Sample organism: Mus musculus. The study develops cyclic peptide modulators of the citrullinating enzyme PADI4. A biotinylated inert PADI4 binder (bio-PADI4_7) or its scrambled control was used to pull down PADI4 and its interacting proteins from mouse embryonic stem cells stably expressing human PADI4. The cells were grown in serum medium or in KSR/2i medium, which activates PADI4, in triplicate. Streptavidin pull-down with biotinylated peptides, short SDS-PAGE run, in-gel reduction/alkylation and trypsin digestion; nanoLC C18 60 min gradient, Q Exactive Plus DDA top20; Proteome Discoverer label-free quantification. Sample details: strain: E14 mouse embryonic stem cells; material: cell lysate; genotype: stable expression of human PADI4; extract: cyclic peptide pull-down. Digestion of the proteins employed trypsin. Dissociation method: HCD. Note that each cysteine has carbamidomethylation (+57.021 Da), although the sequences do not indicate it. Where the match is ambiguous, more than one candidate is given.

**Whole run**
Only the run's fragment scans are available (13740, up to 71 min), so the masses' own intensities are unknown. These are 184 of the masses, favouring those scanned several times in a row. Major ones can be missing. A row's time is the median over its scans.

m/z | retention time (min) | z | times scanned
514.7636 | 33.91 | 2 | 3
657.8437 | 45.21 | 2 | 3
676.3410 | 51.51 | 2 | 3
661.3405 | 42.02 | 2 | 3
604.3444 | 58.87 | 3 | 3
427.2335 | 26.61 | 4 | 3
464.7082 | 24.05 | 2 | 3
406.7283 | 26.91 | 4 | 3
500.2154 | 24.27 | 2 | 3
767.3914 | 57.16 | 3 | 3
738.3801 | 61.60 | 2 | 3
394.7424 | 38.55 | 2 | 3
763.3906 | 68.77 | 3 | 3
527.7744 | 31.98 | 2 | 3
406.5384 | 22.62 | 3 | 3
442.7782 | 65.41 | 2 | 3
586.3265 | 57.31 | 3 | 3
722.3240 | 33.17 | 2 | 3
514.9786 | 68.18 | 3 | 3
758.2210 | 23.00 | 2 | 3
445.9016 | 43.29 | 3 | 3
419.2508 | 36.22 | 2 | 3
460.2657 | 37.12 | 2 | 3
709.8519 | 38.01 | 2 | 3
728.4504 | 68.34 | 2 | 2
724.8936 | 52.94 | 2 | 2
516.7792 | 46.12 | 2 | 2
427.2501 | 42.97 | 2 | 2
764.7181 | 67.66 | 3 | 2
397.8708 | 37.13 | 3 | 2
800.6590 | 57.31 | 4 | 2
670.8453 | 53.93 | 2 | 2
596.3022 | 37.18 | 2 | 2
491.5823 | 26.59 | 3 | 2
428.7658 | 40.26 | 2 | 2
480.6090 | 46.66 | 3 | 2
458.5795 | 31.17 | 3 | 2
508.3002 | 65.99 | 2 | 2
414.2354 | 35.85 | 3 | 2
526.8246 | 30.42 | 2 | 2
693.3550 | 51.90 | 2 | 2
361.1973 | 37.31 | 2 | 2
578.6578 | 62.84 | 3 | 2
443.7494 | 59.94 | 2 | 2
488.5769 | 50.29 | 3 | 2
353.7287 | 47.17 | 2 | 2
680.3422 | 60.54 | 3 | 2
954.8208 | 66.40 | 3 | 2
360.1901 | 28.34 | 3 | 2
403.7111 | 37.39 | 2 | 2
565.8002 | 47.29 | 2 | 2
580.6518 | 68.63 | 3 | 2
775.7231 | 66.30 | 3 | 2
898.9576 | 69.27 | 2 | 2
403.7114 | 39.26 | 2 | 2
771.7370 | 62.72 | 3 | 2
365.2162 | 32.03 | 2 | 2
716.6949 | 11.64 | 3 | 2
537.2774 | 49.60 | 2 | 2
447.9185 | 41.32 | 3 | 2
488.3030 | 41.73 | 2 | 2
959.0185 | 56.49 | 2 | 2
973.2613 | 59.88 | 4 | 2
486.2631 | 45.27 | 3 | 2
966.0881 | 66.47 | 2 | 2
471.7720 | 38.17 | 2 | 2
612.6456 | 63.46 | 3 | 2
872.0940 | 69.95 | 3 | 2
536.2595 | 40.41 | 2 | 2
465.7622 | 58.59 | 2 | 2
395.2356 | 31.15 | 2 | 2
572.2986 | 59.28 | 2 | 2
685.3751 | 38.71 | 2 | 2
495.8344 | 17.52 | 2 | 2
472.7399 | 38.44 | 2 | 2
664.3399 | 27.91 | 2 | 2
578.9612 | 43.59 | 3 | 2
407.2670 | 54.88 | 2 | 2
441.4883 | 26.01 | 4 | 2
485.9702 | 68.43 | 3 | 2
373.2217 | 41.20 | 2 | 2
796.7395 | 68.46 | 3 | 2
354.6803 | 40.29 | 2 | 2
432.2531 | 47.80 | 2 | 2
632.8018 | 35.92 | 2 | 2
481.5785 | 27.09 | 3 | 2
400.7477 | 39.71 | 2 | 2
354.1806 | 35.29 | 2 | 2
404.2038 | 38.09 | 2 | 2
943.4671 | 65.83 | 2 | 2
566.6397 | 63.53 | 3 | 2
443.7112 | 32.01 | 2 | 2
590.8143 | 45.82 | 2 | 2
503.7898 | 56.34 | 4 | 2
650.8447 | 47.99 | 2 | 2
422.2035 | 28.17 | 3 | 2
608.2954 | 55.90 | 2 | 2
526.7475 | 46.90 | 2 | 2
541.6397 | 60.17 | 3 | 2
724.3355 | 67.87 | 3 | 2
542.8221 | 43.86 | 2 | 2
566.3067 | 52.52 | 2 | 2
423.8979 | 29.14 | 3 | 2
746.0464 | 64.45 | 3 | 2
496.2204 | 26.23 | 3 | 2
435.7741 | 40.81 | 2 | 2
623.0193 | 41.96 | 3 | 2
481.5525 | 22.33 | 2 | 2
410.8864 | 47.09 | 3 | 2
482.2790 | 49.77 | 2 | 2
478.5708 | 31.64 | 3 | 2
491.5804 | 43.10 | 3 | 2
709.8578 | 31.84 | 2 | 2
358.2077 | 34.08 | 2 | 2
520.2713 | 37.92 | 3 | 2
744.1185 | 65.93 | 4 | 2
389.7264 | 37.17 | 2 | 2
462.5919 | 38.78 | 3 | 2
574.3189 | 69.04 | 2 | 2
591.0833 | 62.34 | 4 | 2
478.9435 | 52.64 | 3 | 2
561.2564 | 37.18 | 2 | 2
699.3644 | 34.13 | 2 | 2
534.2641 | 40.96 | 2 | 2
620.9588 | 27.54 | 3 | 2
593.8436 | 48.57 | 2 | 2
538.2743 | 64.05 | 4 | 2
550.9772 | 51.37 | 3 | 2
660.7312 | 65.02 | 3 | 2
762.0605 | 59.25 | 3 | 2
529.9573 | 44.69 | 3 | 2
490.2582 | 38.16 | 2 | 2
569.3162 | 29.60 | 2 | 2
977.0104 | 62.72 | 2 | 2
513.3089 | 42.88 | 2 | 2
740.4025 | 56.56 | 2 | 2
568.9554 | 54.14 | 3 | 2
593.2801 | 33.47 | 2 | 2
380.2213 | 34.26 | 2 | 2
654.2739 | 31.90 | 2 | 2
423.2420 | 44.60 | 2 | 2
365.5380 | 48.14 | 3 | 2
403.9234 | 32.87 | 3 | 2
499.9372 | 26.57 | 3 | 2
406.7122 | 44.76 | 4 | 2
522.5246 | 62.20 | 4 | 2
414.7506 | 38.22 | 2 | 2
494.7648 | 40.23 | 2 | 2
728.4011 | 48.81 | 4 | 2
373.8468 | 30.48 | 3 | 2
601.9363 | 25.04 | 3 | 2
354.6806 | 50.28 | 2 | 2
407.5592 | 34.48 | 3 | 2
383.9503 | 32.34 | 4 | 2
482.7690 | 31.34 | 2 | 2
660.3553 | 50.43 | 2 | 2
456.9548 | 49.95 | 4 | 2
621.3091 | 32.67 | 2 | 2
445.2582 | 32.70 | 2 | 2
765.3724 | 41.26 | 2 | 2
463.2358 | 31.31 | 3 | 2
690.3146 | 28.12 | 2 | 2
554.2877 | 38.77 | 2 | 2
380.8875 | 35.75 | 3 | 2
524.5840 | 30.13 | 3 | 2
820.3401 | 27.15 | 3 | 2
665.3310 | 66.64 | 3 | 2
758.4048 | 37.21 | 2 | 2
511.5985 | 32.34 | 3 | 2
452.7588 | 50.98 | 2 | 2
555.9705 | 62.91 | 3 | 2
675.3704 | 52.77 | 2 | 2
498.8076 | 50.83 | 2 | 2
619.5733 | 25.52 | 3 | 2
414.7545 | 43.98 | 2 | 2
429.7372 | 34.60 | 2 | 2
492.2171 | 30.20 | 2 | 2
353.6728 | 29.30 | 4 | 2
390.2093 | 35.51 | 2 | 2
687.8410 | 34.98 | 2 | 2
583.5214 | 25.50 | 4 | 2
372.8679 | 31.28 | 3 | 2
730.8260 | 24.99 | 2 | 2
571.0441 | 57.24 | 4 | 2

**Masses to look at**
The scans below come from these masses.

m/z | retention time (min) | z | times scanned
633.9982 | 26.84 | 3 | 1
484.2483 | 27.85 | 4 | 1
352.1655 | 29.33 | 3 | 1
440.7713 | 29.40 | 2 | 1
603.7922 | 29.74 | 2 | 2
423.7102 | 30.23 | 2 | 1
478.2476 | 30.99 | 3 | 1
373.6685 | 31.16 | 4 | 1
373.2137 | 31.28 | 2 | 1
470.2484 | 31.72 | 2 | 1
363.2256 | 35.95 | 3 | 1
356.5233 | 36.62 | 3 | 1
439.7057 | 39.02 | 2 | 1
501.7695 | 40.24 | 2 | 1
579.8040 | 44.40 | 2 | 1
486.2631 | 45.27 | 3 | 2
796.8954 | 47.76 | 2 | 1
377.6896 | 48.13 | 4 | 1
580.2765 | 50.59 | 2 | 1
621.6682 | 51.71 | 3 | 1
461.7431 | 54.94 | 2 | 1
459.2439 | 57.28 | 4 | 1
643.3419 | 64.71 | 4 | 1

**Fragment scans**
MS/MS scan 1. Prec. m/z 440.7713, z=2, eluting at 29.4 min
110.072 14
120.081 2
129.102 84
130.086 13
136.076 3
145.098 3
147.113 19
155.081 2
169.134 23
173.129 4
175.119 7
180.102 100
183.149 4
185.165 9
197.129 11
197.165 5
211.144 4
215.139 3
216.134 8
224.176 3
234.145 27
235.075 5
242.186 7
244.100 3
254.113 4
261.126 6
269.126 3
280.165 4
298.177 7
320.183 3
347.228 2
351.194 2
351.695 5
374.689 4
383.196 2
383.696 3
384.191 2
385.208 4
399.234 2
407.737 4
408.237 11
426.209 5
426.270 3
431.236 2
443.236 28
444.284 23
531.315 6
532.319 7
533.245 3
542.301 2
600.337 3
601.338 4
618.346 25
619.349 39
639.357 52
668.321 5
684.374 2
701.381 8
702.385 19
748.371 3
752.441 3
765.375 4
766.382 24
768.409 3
Candidate peptides:
  KIPVPGNR | 0.99
Assigned peaks: {"175.119": "y1", "211.144": "b4-NH3^2", "224.176": "b2-H2O", "242.186": "b2", "320.183": "y6^2", "426.209": "y4-NH3", "443.236": "y4", "542.301": "y5", "639.357": "y6", "752.441": "y7"}

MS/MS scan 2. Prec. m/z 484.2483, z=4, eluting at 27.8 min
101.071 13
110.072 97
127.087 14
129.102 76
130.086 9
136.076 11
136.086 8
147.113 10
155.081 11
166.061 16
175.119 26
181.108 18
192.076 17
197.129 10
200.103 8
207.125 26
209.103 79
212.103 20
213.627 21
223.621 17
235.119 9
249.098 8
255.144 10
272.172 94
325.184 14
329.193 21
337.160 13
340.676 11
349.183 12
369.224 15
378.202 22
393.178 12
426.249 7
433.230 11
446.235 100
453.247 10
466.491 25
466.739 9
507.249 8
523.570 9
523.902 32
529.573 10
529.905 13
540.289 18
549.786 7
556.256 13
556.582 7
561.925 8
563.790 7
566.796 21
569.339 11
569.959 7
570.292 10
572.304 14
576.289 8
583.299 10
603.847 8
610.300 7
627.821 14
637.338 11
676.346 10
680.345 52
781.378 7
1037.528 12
Candidate peptides:
  AHQLQSHPNLQPHPSSR | 0.99
Assigned peaks: {"101.071": "imm(Q)", "110.072": "imm(H)", "175.119": "y1", "181.108": "a2", "207.125": "internal-HP-CO", "209.103": "b2", "212.103": "internal-PN", "223.621": "y4^2", "235.119": "internal-HP", "325.184": "internal-PNL", "337.160": "b3", "340.676": "y6^2", "349.183": "y3", "378.202": "y10^3", "446.235": "y4", "453.247": "internal-PNLQ", "466.491": "y16^4", "466.739": "y16^4+i", "507.249": "b9^2", "563.790": "b10^2", "566.796": "y10^2", "583.299": "y5", "627.821": "b11^2", "676.346": "b12^2", "680.345": "y6"}

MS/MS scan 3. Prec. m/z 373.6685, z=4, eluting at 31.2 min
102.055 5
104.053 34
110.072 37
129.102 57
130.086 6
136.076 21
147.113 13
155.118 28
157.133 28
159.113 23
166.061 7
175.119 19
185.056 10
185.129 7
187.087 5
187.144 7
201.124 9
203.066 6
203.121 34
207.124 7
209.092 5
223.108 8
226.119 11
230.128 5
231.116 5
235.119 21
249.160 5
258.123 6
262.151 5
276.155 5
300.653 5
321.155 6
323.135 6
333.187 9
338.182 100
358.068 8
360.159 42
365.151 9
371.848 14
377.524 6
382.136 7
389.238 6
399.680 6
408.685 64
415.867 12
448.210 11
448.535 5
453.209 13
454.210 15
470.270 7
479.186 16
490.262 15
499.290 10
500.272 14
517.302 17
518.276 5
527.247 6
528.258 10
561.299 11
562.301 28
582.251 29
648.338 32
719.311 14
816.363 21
Candidate peptides:
  MDDKSVPHEDYR | 0.99
Assigned peaks: {"102.055": "imm(E)", "104.053": "imm(M)", "110.072": "imm(H)", "136.076": "imm(Y)", "175.119": "y1", "207.124": "internal-PH-CO", "235.119": "internal-PH", "321.155": "y2-NH3", "338.182": "y2", "360.159": "y5^2", "377.524": "y9^3", "382.136": "internal-HED", "399.680": "y6-H2O^2", "408.685": "y6^2", "415.867": "y10^3", "453.209": "y3", "454.210": "y11^3", "479.186": "internal-PHED", "582.251": "y4", "719.311": "y5", "816.363": "y6"}

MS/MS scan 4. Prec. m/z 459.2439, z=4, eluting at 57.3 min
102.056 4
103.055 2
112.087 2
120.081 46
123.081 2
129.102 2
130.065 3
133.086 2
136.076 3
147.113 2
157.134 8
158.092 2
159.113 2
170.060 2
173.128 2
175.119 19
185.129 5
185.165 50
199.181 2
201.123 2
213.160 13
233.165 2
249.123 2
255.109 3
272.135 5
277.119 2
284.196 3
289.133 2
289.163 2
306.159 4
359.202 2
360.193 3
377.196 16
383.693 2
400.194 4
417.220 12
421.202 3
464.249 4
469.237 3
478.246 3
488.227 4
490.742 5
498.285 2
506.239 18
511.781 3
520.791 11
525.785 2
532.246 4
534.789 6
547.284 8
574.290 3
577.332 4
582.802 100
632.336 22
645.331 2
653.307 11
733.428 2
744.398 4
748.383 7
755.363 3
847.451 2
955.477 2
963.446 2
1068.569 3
Candidate peptides:
  DRPKEESLLLFEAMR | 0.99
Assigned peaks: {"102.056": "imm(E)", "112.087": "imm(R-NH3)", "120.081": "imm(F)", "158.092": "y1-NH3", "175.119": "y1", "255.109": "b2-NH3", "272.135": "b2", "289.133": "y2-NH3", "306.159": "y2", "377.196": "y3", "469.237": "b8-H2O^2", "478.246": "b8^2", "488.227": "y4-H2O", "506.239": "y4", "525.785": "b9-H2O^2", "534.789": "b9^2", "653.307": "y5", "748.383": "y6-H2O", "755.363": "b6", "955.477": "b8", "1068.569": "b9"}

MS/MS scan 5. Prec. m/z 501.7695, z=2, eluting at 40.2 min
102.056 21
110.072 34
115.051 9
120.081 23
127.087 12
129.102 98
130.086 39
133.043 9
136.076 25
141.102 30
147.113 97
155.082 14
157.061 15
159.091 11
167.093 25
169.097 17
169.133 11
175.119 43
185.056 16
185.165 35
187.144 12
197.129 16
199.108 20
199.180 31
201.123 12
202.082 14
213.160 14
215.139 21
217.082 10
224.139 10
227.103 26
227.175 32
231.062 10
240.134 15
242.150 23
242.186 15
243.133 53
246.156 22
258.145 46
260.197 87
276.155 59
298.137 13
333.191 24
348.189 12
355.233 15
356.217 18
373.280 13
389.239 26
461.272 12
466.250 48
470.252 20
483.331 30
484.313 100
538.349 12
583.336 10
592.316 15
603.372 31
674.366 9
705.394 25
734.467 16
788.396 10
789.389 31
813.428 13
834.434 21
Candidate peptides:
  APEIMLNSK | 0.99
Assigned peaks: {"102.056": "imm(E)", "129.102": "y1-H2O", "130.086": "y1-NH3", "141.102": "a2", "147.113": "y1", "169.097": "b2", "298.137": "b3", "348.189": "y3", "461.272": "y4", "466.250": "y8^2", "592.316": "y5", "705.394": "y6", "834.434": "y7"}

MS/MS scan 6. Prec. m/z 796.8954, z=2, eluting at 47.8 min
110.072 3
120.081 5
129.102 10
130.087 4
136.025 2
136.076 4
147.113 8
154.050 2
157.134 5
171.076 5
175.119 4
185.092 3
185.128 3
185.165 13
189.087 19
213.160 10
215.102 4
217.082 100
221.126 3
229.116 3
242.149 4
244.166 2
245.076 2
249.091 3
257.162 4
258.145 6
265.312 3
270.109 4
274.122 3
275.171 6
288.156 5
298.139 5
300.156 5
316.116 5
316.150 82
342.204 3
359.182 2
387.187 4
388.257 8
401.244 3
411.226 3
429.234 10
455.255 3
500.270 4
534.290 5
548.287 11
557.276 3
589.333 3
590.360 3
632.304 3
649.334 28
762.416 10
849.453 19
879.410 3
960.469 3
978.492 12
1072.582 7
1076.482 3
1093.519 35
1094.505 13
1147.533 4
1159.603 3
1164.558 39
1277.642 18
Candidate peptides:
  SEVLADESITCLQK | 0.99
Assigned peaks: {"129.102": "y1-H2O", "130.087": "y1-NH3", "147.113": "y1", "157.134": "internal-LA-CO", "185.128": "internal-LA", "185.165": "internal-VL-CO", "189.087": "a2", "213.160": "internal-VL", "217.082": "b2", "242.149": "internal-LQ", "245.076": "internal-DE", "257.162": "y2-H2O", "258.145": "y2-NH3", "274.122": "internal-CL", "275.171": "y2", "288.156": "a3", "298.139": "b3-H2O", "300.156": "internal-LAD", "316.116": "internal-ADE", "316.150": "b3", "342.204": "internal-EVL", "388.257": "y3", "411.226": "b4-H2O", "429.234": "b4", "500.270": "b5", "548.287": "y4", "632.304": "y5-NH3", "649.334": "y5", "762.416": "y6", "849.453": "y7", "978.492": "y8", "1076.482": "y9-NH3", "1093.519": "y9", "1147.533": "y10-NH3", "1164.558": "y10", "1277.642": "y11"}

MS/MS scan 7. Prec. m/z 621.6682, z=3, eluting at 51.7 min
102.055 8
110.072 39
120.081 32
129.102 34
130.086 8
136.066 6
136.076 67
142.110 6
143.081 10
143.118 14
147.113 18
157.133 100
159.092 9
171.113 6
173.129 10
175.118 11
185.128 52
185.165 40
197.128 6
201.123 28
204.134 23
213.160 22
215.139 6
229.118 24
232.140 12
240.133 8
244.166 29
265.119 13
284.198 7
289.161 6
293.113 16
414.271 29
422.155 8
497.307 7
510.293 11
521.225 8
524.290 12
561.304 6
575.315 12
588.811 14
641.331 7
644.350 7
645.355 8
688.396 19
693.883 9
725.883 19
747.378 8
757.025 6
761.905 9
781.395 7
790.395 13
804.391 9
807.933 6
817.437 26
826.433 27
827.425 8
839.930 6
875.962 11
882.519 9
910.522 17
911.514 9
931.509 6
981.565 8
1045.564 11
Candidate peptides:
  ALVEYEIDLQKM(ox)PLGK | 0.99
Assigned peaks: {"102.055": "imm(E)", "129.102": "y1-H2O", "130.086": "y1-NH3", "136.076": "imm(Y)", "147.113": "y1", "157.133": "a2", "185.128": "b2", "204.134": "y2", "284.198": "b3", "414.271": "y4", "422.155": "internal-EYE", "497.307": "y5-CH4SO", "521.225": "internal-VEYE", "561.304": "y5", "644.350": "y11^2", "693.883": "y12-CH4SO^2", "725.883": "y12^2", "781.395": "y13-H2O^2", "790.395": "y13^2", "807.933": "y14-CH4SO^2", "839.930": "y14^2", "981.565": "y9-CH4SO", "1045.564": "y9"}

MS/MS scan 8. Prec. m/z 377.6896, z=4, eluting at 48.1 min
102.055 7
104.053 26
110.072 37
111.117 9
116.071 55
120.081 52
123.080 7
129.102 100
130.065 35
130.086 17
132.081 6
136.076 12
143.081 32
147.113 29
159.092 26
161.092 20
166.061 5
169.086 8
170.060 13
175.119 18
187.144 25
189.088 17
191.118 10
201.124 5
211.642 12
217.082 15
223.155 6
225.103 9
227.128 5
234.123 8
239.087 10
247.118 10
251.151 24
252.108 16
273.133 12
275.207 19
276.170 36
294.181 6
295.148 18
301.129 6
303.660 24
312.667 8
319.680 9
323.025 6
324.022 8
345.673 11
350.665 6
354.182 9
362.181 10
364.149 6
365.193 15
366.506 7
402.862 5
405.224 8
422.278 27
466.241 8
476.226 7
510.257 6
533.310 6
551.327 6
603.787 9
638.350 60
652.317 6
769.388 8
Candidate peptides:
  STLHNWMSEFKK | 0.99
Assigned peaks: {"102.055": "imm(E)", "104.053": "imm(M)", "110.072": "imm(H)", "120.081": "imm(F)", "129.102": "y1-H2O", "130.086": "y1-NH3", "147.113": "y1", "159.092": "imm(W)", "161.092": "a2", "189.088": "b2", "211.642": "y3^2", "275.207": "y2", "319.680": "y5^2", "364.149": "internal-SEF", "365.193": "internal-LHN", "402.862": "y9^3", "422.278": "y3", "466.241": "internal-TLHN", "533.310": "y4-H2O", "551.327": "y4", "603.787": "y9^2", "638.350": "y5", "769.388": "y6"}

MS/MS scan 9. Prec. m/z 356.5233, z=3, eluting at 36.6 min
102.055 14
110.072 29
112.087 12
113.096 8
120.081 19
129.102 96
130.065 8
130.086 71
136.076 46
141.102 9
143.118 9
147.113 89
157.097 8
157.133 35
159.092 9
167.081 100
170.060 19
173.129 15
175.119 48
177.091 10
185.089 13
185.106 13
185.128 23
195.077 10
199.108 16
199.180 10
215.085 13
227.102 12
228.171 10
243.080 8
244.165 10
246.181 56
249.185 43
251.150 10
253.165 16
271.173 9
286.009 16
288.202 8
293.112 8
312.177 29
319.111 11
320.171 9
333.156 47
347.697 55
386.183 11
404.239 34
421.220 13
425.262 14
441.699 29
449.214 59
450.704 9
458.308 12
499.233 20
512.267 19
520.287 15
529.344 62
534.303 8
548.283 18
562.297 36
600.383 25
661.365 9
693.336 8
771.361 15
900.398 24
Candidate peptides:
  EMIRYEVK | 0.99
Assigned peaks: {"102.055": "a1", "112.087": "imm(R-NH3)", "129.102": "y1-H2O", "130.086": "y1-NH3", "136.076": "imm(Y)", "147.113": "y1", "228.171": "y2-H2O", "243.080": "b2-H2O", "246.181": "y2", "347.697": "y5^2", "404.239": "y6^2", "449.214": "internal-RYE", "512.267": "b4-H2O", "548.283": "internal-RYEV", "562.297": "internal-IRYE", "693.336": "b5"}

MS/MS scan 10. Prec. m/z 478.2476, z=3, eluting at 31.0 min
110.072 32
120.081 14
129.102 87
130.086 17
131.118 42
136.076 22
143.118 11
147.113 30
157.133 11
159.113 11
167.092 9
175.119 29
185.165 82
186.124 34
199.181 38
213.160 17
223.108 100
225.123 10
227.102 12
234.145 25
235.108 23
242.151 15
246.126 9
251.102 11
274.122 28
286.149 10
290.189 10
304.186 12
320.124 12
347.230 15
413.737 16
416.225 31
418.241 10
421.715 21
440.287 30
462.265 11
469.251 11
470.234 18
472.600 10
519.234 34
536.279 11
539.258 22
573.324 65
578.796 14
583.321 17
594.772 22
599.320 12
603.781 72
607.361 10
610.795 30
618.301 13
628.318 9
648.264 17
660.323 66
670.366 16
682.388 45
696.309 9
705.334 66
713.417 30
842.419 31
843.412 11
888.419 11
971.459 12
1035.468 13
Candidate peptides:
  IVGKM(ox)EADPELSK | 0.99
Assigned peaks: {"129.102": "y1-H2O", "130.086": "y1-NH3", "147.113": "y1", "185.165": "a2", "213.160": "b2", "234.145": "y2", "347.230": "y3", "470.234": "b9-H2O^2", "573.324": "y5", "578.796": "y11-CH4SO^2", "610.795": "y11^2", "660.323": "y12^2", "1035.468": "y9"}

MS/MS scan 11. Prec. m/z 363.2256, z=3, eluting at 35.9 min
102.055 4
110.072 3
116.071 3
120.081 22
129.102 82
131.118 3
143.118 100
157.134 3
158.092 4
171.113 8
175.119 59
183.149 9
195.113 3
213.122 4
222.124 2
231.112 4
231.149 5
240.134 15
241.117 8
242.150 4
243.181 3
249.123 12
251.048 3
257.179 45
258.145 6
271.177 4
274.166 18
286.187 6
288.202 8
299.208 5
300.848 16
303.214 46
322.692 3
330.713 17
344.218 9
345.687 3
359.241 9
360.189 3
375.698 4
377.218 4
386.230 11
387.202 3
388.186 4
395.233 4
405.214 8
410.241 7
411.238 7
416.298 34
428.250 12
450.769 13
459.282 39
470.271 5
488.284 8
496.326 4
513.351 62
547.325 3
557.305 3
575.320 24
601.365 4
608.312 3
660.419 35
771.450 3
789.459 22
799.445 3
Candidate peptides:
  DLAKFPLKR | 0.99
Assigned peaks: {"120.081": "imm(F)", "158.092": "y1-NH3", "175.119": "y1", "257.179": "y4^2", "286.187": "y2-NH3", "303.214": "y2", "330.713": "y5^2", "410.241": "b4-H2O", "416.298": "y3", "428.250": "b4", "496.326": "y4-NH3", "513.351": "y4", "547.325": "a5", "557.305": "b5-H2O", "575.320": "b5", "660.419": "y5"}

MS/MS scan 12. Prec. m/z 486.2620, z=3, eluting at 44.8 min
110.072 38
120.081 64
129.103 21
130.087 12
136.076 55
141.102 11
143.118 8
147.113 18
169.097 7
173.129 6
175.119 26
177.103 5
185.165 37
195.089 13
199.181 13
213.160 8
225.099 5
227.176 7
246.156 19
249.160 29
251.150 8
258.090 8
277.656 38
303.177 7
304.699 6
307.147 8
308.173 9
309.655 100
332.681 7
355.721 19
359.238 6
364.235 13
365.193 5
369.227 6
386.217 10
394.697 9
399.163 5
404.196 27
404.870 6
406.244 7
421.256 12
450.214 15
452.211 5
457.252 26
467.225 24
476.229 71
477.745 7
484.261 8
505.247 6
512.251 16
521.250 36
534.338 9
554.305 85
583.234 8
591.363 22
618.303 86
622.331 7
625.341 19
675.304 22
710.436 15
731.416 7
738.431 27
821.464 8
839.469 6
Candidate peptides:
  ILHGLGFTPAM(ox)QR | 0.99
Assigned peaks: {"110.072": "imm(H)", "120.081": "imm(F)", "175.119": "y1", "199.181": "a2", "227.176": "b2", "277.656": "y5-CH4SO^2", "303.177": "y2", "308.173": "internal-LHG", "309.655": "y5^2", "364.235": "b3", "365.193": "internal-HGLG", "386.217": "y3-CH4SO", "421.256": "b4", "450.214": "y3", "457.252": "y4-CH4SO", "521.250": "y4", "534.338": "b5", "554.305": "y5-CH4SO", "591.363": "b6", "618.303": "y5", "710.436": "a7", "738.431": "b7", "821.464": "b8-H2O"}

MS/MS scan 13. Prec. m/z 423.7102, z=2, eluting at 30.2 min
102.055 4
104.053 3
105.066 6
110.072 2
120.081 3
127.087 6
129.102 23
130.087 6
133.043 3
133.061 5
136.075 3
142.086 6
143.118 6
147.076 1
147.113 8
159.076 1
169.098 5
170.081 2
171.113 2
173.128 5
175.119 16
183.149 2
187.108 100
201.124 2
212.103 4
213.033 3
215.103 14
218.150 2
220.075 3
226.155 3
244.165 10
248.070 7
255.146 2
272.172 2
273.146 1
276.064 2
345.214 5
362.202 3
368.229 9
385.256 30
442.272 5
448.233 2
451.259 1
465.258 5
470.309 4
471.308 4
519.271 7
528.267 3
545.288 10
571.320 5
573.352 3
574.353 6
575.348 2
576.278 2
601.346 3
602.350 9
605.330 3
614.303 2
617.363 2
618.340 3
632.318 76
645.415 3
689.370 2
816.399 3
Candidate peptides:
  DVSCPIR | 0.95
Assigned peaks: {"133.043": "imm(C(cam))", "175.119": "y1", "187.108": "a2", "215.103": "b2", "220.075": "internal-SC-CO", "248.070": "internal-SC", "273.146": "y4^2", "368.229": "y3-NH3", "385.256": "y3", "545.288": "y4", "614.303": "y5-H2O", "632.318": "y5"}

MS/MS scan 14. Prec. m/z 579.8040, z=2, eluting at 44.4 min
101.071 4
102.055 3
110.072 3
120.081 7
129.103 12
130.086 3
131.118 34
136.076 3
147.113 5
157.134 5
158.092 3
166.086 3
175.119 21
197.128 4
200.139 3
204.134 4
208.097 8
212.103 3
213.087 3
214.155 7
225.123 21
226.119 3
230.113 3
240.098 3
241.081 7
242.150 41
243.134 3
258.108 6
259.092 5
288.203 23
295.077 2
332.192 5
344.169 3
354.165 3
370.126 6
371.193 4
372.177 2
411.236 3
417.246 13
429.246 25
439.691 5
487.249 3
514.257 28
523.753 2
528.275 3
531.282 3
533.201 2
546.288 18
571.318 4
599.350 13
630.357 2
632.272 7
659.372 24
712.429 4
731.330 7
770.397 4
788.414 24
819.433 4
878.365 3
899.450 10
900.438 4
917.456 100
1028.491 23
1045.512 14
Candidate peptides:
  IQEELEELR | 0.99
Assigned peaks: {"101.071": "imm(Q)", "102.055": "imm(E)", "158.092": "y1-NH3", "175.119": "y1", "214.155": "a2", "225.123": "b2-NH3", "230.113": "internal-QE-CO", "240.098": "internal-QE-H2O", "241.081": "internal-EE-H2O", "242.150": "b2", "243.134": "internal-EL", "258.108": "internal-QE", "259.092": "internal-EE", "288.203": "y2", "354.165": "b3-NH3", "371.193": "b3", "372.177": "internal-EEL", "417.246": "y3", "514.257": "y8-H2O^2", "528.275": "y4-H2O", "546.288": "y4", "659.372": "y5", "788.414": "y6", "899.450": "y7-H2O", "900.438": "y7-NH3", "917.456": "y7", "1028.491": "y8-NH3", "1045.512": "y8"}

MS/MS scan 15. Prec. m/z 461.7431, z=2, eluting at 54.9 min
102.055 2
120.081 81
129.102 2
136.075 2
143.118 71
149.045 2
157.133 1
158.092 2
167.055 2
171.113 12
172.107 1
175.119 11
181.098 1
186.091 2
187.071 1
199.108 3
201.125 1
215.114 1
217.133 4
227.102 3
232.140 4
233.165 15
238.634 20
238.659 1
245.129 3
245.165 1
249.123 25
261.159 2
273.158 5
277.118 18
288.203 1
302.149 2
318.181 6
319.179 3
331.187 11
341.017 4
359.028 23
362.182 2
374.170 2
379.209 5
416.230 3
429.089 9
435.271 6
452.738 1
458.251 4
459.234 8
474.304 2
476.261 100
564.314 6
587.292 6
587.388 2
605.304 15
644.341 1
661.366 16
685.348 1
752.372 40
Candidate peptides:
  GIFEPFGR | 0.99
Assigned peaks: {"102.055": "imm(E)", "120.081": "imm(F)", "143.118": "a2", "158.092": "y1-NH3", "171.113": "b2", "175.119": "y1", "199.108": "internal-EP-CO", "215.114": "y2-NH3", "217.133": "internal-PF-CO", "227.102": "internal-EP", "232.140": "y2", "233.165": "internal-IF-CO", "238.634": "y4^2", "245.129": "internal-PF", "249.123": "internal-FE-CO", "261.159": "internal-IF", "277.118": "internal-FE", "302.149": "internal-PFG", "318.181": "b3", "362.182": "y3-NH3", "374.170": "internal-FEP", "379.209": "y3", "452.738": "precursor-H2O^2", "458.251": "y4-H2O", "459.234": "y4-NH3", "476.261": "y4", "587.292": "y5-H2O", "605.304": "y5", "752.372": "y6"}

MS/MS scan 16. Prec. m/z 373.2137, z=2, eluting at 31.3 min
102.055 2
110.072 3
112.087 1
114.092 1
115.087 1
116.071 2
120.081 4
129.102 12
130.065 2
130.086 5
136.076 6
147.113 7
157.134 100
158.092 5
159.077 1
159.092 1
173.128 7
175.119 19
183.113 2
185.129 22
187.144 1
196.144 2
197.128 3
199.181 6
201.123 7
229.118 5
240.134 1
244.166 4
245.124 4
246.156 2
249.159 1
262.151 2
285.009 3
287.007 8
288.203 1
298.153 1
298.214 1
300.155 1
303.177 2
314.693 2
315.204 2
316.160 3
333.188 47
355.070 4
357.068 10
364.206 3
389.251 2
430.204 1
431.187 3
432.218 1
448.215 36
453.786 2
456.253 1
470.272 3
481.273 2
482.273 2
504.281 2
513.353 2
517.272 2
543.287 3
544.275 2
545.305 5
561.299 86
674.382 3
Candidate peptides:
  AILDASR | 0.99
Assigned peaks: {"112.087": "imm(R-NH3)", "157.134": "a2", "158.092": "y1-NH3", "159.077": "internal-AS", "175.119": "y1", "185.129": "b2", "201.123": "internal-LD-CO", "229.118": "internal-LD", "245.124": "y2-NH3", "262.151": "y2", "298.214": "b3", "300.155": "internal-LDA", "316.160": "y3-NH3", "333.188": "y3", "364.206": "precursor-H2O^2", "430.204": "y4-H2O", "431.187": "y4-NH3", "448.215": "y4", "543.287": "y5-H2O", "544.275": "y5-NH3", "561.299": "y5", "674.382": "y6"}

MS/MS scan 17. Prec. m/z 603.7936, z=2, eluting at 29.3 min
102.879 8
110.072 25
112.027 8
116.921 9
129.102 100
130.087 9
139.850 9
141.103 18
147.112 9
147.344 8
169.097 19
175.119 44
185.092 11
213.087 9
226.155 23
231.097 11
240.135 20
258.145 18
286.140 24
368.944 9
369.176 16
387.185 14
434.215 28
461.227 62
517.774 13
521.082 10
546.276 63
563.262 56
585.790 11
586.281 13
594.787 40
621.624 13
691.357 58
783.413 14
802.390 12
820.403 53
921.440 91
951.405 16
Candidate peptides:
  DGLTEKECVR | 0.99
Assigned peaks: {"175.119": "y1", "213.087": "internal-TE-H2O", "231.097": "internal-TE", "258.145": "a3", "286.140": "b3", "369.176": "b4-H2O", "387.185": "b4", "434.215": "y3", "461.227": "y7^2", "517.774": "y8^2", "546.276": "y9^2", "563.262": "y4", "594.787": "precursor-H2O^2", "691.357": "y5", "802.390": "y6-H2O", "820.403": "y6", "921.440": "y7"}

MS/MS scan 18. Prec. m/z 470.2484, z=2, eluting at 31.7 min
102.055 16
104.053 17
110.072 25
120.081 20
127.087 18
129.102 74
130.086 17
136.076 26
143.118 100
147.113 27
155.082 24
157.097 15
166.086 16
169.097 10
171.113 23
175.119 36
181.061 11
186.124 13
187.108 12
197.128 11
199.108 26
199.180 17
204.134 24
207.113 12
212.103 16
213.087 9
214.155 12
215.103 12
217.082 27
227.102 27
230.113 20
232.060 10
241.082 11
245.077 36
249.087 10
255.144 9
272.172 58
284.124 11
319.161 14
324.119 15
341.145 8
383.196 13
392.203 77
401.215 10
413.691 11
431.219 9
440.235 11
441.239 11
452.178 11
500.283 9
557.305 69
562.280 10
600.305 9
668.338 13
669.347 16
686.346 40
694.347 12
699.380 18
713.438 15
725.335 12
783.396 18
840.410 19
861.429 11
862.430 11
Candidate peptides:
  VGPEGVEPR | 0.99
Assigned peaks: {"102.055": "imm(E)", "129.102": "a2", "157.097": "b2", "175.119": "y1", "255.144": "y2-NH3", "272.172": "y2", "284.124": "internal-GPE", "341.145": "internal-GPEG", "383.196": "b4", "392.203": "y7^2", "401.215": "y3", "500.283": "y4", "557.305": "y5", "686.346": "y6", "783.396": "y7"}

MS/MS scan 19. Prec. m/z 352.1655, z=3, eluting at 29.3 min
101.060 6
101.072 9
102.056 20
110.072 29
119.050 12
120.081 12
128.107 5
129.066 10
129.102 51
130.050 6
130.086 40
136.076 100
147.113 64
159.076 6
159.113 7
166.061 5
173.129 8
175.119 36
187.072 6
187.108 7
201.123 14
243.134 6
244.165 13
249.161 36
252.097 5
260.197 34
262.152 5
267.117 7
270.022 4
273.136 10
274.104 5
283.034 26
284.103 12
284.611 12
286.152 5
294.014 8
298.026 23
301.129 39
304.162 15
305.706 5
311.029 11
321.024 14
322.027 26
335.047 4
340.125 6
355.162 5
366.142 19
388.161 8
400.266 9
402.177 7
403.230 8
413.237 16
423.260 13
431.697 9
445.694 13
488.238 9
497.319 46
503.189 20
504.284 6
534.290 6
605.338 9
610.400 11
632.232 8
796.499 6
Candidate peptides:
  YHSDEYIK | 0.99
Assigned peaks: {"102.056": "imm(E)", "110.072": "imm(H)", "129.102": "y1-H2O", "130.086": "y1-NH3", "136.076": "imm(Y)", "147.113": "y1", "252.097": "b4^2", "260.197": "y2", "273.136": "a2", "301.129": "b2", "340.125": "internal-HSD", "388.161": "b3", "423.260": "y3", "503.189": "b4", "534.290": "y4-H2O", "632.232": "b5"}

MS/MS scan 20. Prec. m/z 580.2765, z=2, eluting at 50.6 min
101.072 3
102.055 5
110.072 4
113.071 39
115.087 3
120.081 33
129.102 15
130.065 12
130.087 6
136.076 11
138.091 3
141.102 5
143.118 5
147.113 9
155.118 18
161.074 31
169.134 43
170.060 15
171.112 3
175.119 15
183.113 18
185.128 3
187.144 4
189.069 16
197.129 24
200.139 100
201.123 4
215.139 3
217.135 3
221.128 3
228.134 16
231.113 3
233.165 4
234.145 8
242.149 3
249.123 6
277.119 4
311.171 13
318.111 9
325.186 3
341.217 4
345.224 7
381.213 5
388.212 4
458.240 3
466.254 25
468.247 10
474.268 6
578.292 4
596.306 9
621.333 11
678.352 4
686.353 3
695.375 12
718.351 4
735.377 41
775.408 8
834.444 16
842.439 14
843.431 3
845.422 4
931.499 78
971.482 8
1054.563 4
Candidate peptides:
  GMEFVQSFSK | 0.99
Assigned peaks: {"101.072": "imm(Q)", "102.055": "imm(E)", "120.081": "imm(F)", "129.102": "y1-H2O", "130.087": "y1-NH3", "147.113": "y1", "161.074": "a2", "189.069": "b2", "234.145": "y2", "318.111": "b3", "381.213": "y3", "468.247": "y4", "578.292": "y5-H2O", "596.306": "y5", "678.352": "y6-NH3", "695.375": "y6", "842.439": "y7", "971.482": "y8"}

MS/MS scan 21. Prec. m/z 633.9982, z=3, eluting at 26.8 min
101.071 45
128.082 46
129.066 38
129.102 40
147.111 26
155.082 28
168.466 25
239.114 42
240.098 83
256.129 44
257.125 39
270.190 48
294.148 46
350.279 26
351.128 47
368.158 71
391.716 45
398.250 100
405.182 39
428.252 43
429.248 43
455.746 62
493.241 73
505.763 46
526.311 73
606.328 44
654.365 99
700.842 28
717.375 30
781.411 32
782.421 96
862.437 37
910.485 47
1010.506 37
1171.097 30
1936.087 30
Candidate peptides:
  RLQQQQQQQQLAQM(ox)K | 0.99
Assigned peaks: {"101.071": "imm(Q)", "129.102": "y1-H2O", "147.111": "y1", "257.125": "internal-QQ", "270.190": "b2", "294.148": "y2", "391.716": "b6^2", "398.250": "b3", "405.182": "y3-NH3", "429.248": "y4-CH4SO", "455.746": "b7^2", "493.241": "y4", "526.311": "b4", "606.328": "y5", "654.365": "b5", "782.421": "b6", "862.437": "y7", "910.485": "b7"}

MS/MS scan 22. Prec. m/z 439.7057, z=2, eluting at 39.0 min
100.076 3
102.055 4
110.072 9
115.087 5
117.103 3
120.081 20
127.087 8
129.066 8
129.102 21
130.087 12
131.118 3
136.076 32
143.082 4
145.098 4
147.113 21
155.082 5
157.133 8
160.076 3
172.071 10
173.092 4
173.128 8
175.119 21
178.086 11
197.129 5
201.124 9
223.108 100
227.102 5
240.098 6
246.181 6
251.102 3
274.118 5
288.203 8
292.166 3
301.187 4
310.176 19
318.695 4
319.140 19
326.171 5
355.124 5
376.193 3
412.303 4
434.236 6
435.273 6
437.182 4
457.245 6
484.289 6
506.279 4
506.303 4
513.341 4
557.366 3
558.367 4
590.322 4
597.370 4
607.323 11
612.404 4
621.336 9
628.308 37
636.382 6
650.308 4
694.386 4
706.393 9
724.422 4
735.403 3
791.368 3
Candidate peptides:
  SYGNFYK | 0.99
Assigned peaks: {"120.081": "imm(F)", "129.102": "y1-H2O", "130.087": "y1-NH3", "136.076": "imm(Y)", "147.113": "y1", "172.071": "internal-GN", "223.108": "a2", "251.102": "b2", "292.166": "y2-H2O", "310.176": "y2", "319.140": "internal-GNF", "457.245": "y3", "628.308": "y5", "791.368": "y6"}

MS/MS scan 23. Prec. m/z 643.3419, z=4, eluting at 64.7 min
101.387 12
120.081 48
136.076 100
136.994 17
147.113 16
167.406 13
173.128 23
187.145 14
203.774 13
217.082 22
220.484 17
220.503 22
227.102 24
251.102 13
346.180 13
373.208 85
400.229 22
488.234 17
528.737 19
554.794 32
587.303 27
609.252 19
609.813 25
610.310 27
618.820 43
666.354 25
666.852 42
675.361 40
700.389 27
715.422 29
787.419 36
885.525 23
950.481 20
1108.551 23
Candidate peptides:
  QNSKDIHTLAQLISAYSLVDPEK | 0.99
Assigned peaks: {"136.076": "imm(Y)", "147.113": "y1", "227.102": "internal-PE", "251.102": "internal-YS", "373.208": "y3", "488.234": "y4", "554.794": "b10^2", "587.303": "y5", "609.813": "b11-H2O^2", "610.310": "b11-NH3^2", "618.820": "b11^2", "666.354": "b12-H2O^2", "666.852": "b12-NH3^2", "675.361": "b12^2", "700.389": "y6", "787.419": "y7", "950.481": "y8", "1108.551": "y10"}

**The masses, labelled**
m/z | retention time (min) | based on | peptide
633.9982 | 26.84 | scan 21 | RLQQQQQQQQLAQM(ox)K
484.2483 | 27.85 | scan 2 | AHQLQSHPNLQPHPSSR
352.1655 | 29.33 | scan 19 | YHSDEYIK
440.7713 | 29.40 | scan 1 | KIPVPGNR
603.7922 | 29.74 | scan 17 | DGLTEKECVR
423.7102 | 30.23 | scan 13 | DVSCPIR
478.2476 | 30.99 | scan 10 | IVGKM(ox)EADPELSK
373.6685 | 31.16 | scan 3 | MDDKSVPHEDYR
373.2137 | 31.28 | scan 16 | AILDASR
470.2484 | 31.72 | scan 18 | VGPEGVEPR
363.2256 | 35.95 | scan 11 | DLAKFPLKR
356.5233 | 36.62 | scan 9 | EMIRYEVK
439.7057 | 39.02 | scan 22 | SYGNFYK
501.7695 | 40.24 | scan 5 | APEIMLNSK
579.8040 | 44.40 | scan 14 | IQEELEELR
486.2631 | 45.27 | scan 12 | ILHGLGFTPAM(ox)QR
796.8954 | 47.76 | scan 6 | SEVLADESITCLQK
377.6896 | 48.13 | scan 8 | STLHNWMSEFKK
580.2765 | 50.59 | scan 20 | GMEFVQSFSK
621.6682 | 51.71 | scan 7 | ALVEYEIDLQKM(ox)PLGK
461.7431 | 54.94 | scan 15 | GIFEPFGR
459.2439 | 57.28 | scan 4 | DRPKEESLLLFEAMR
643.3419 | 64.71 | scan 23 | QNSKDIHTLAQLISAYSLVDPEK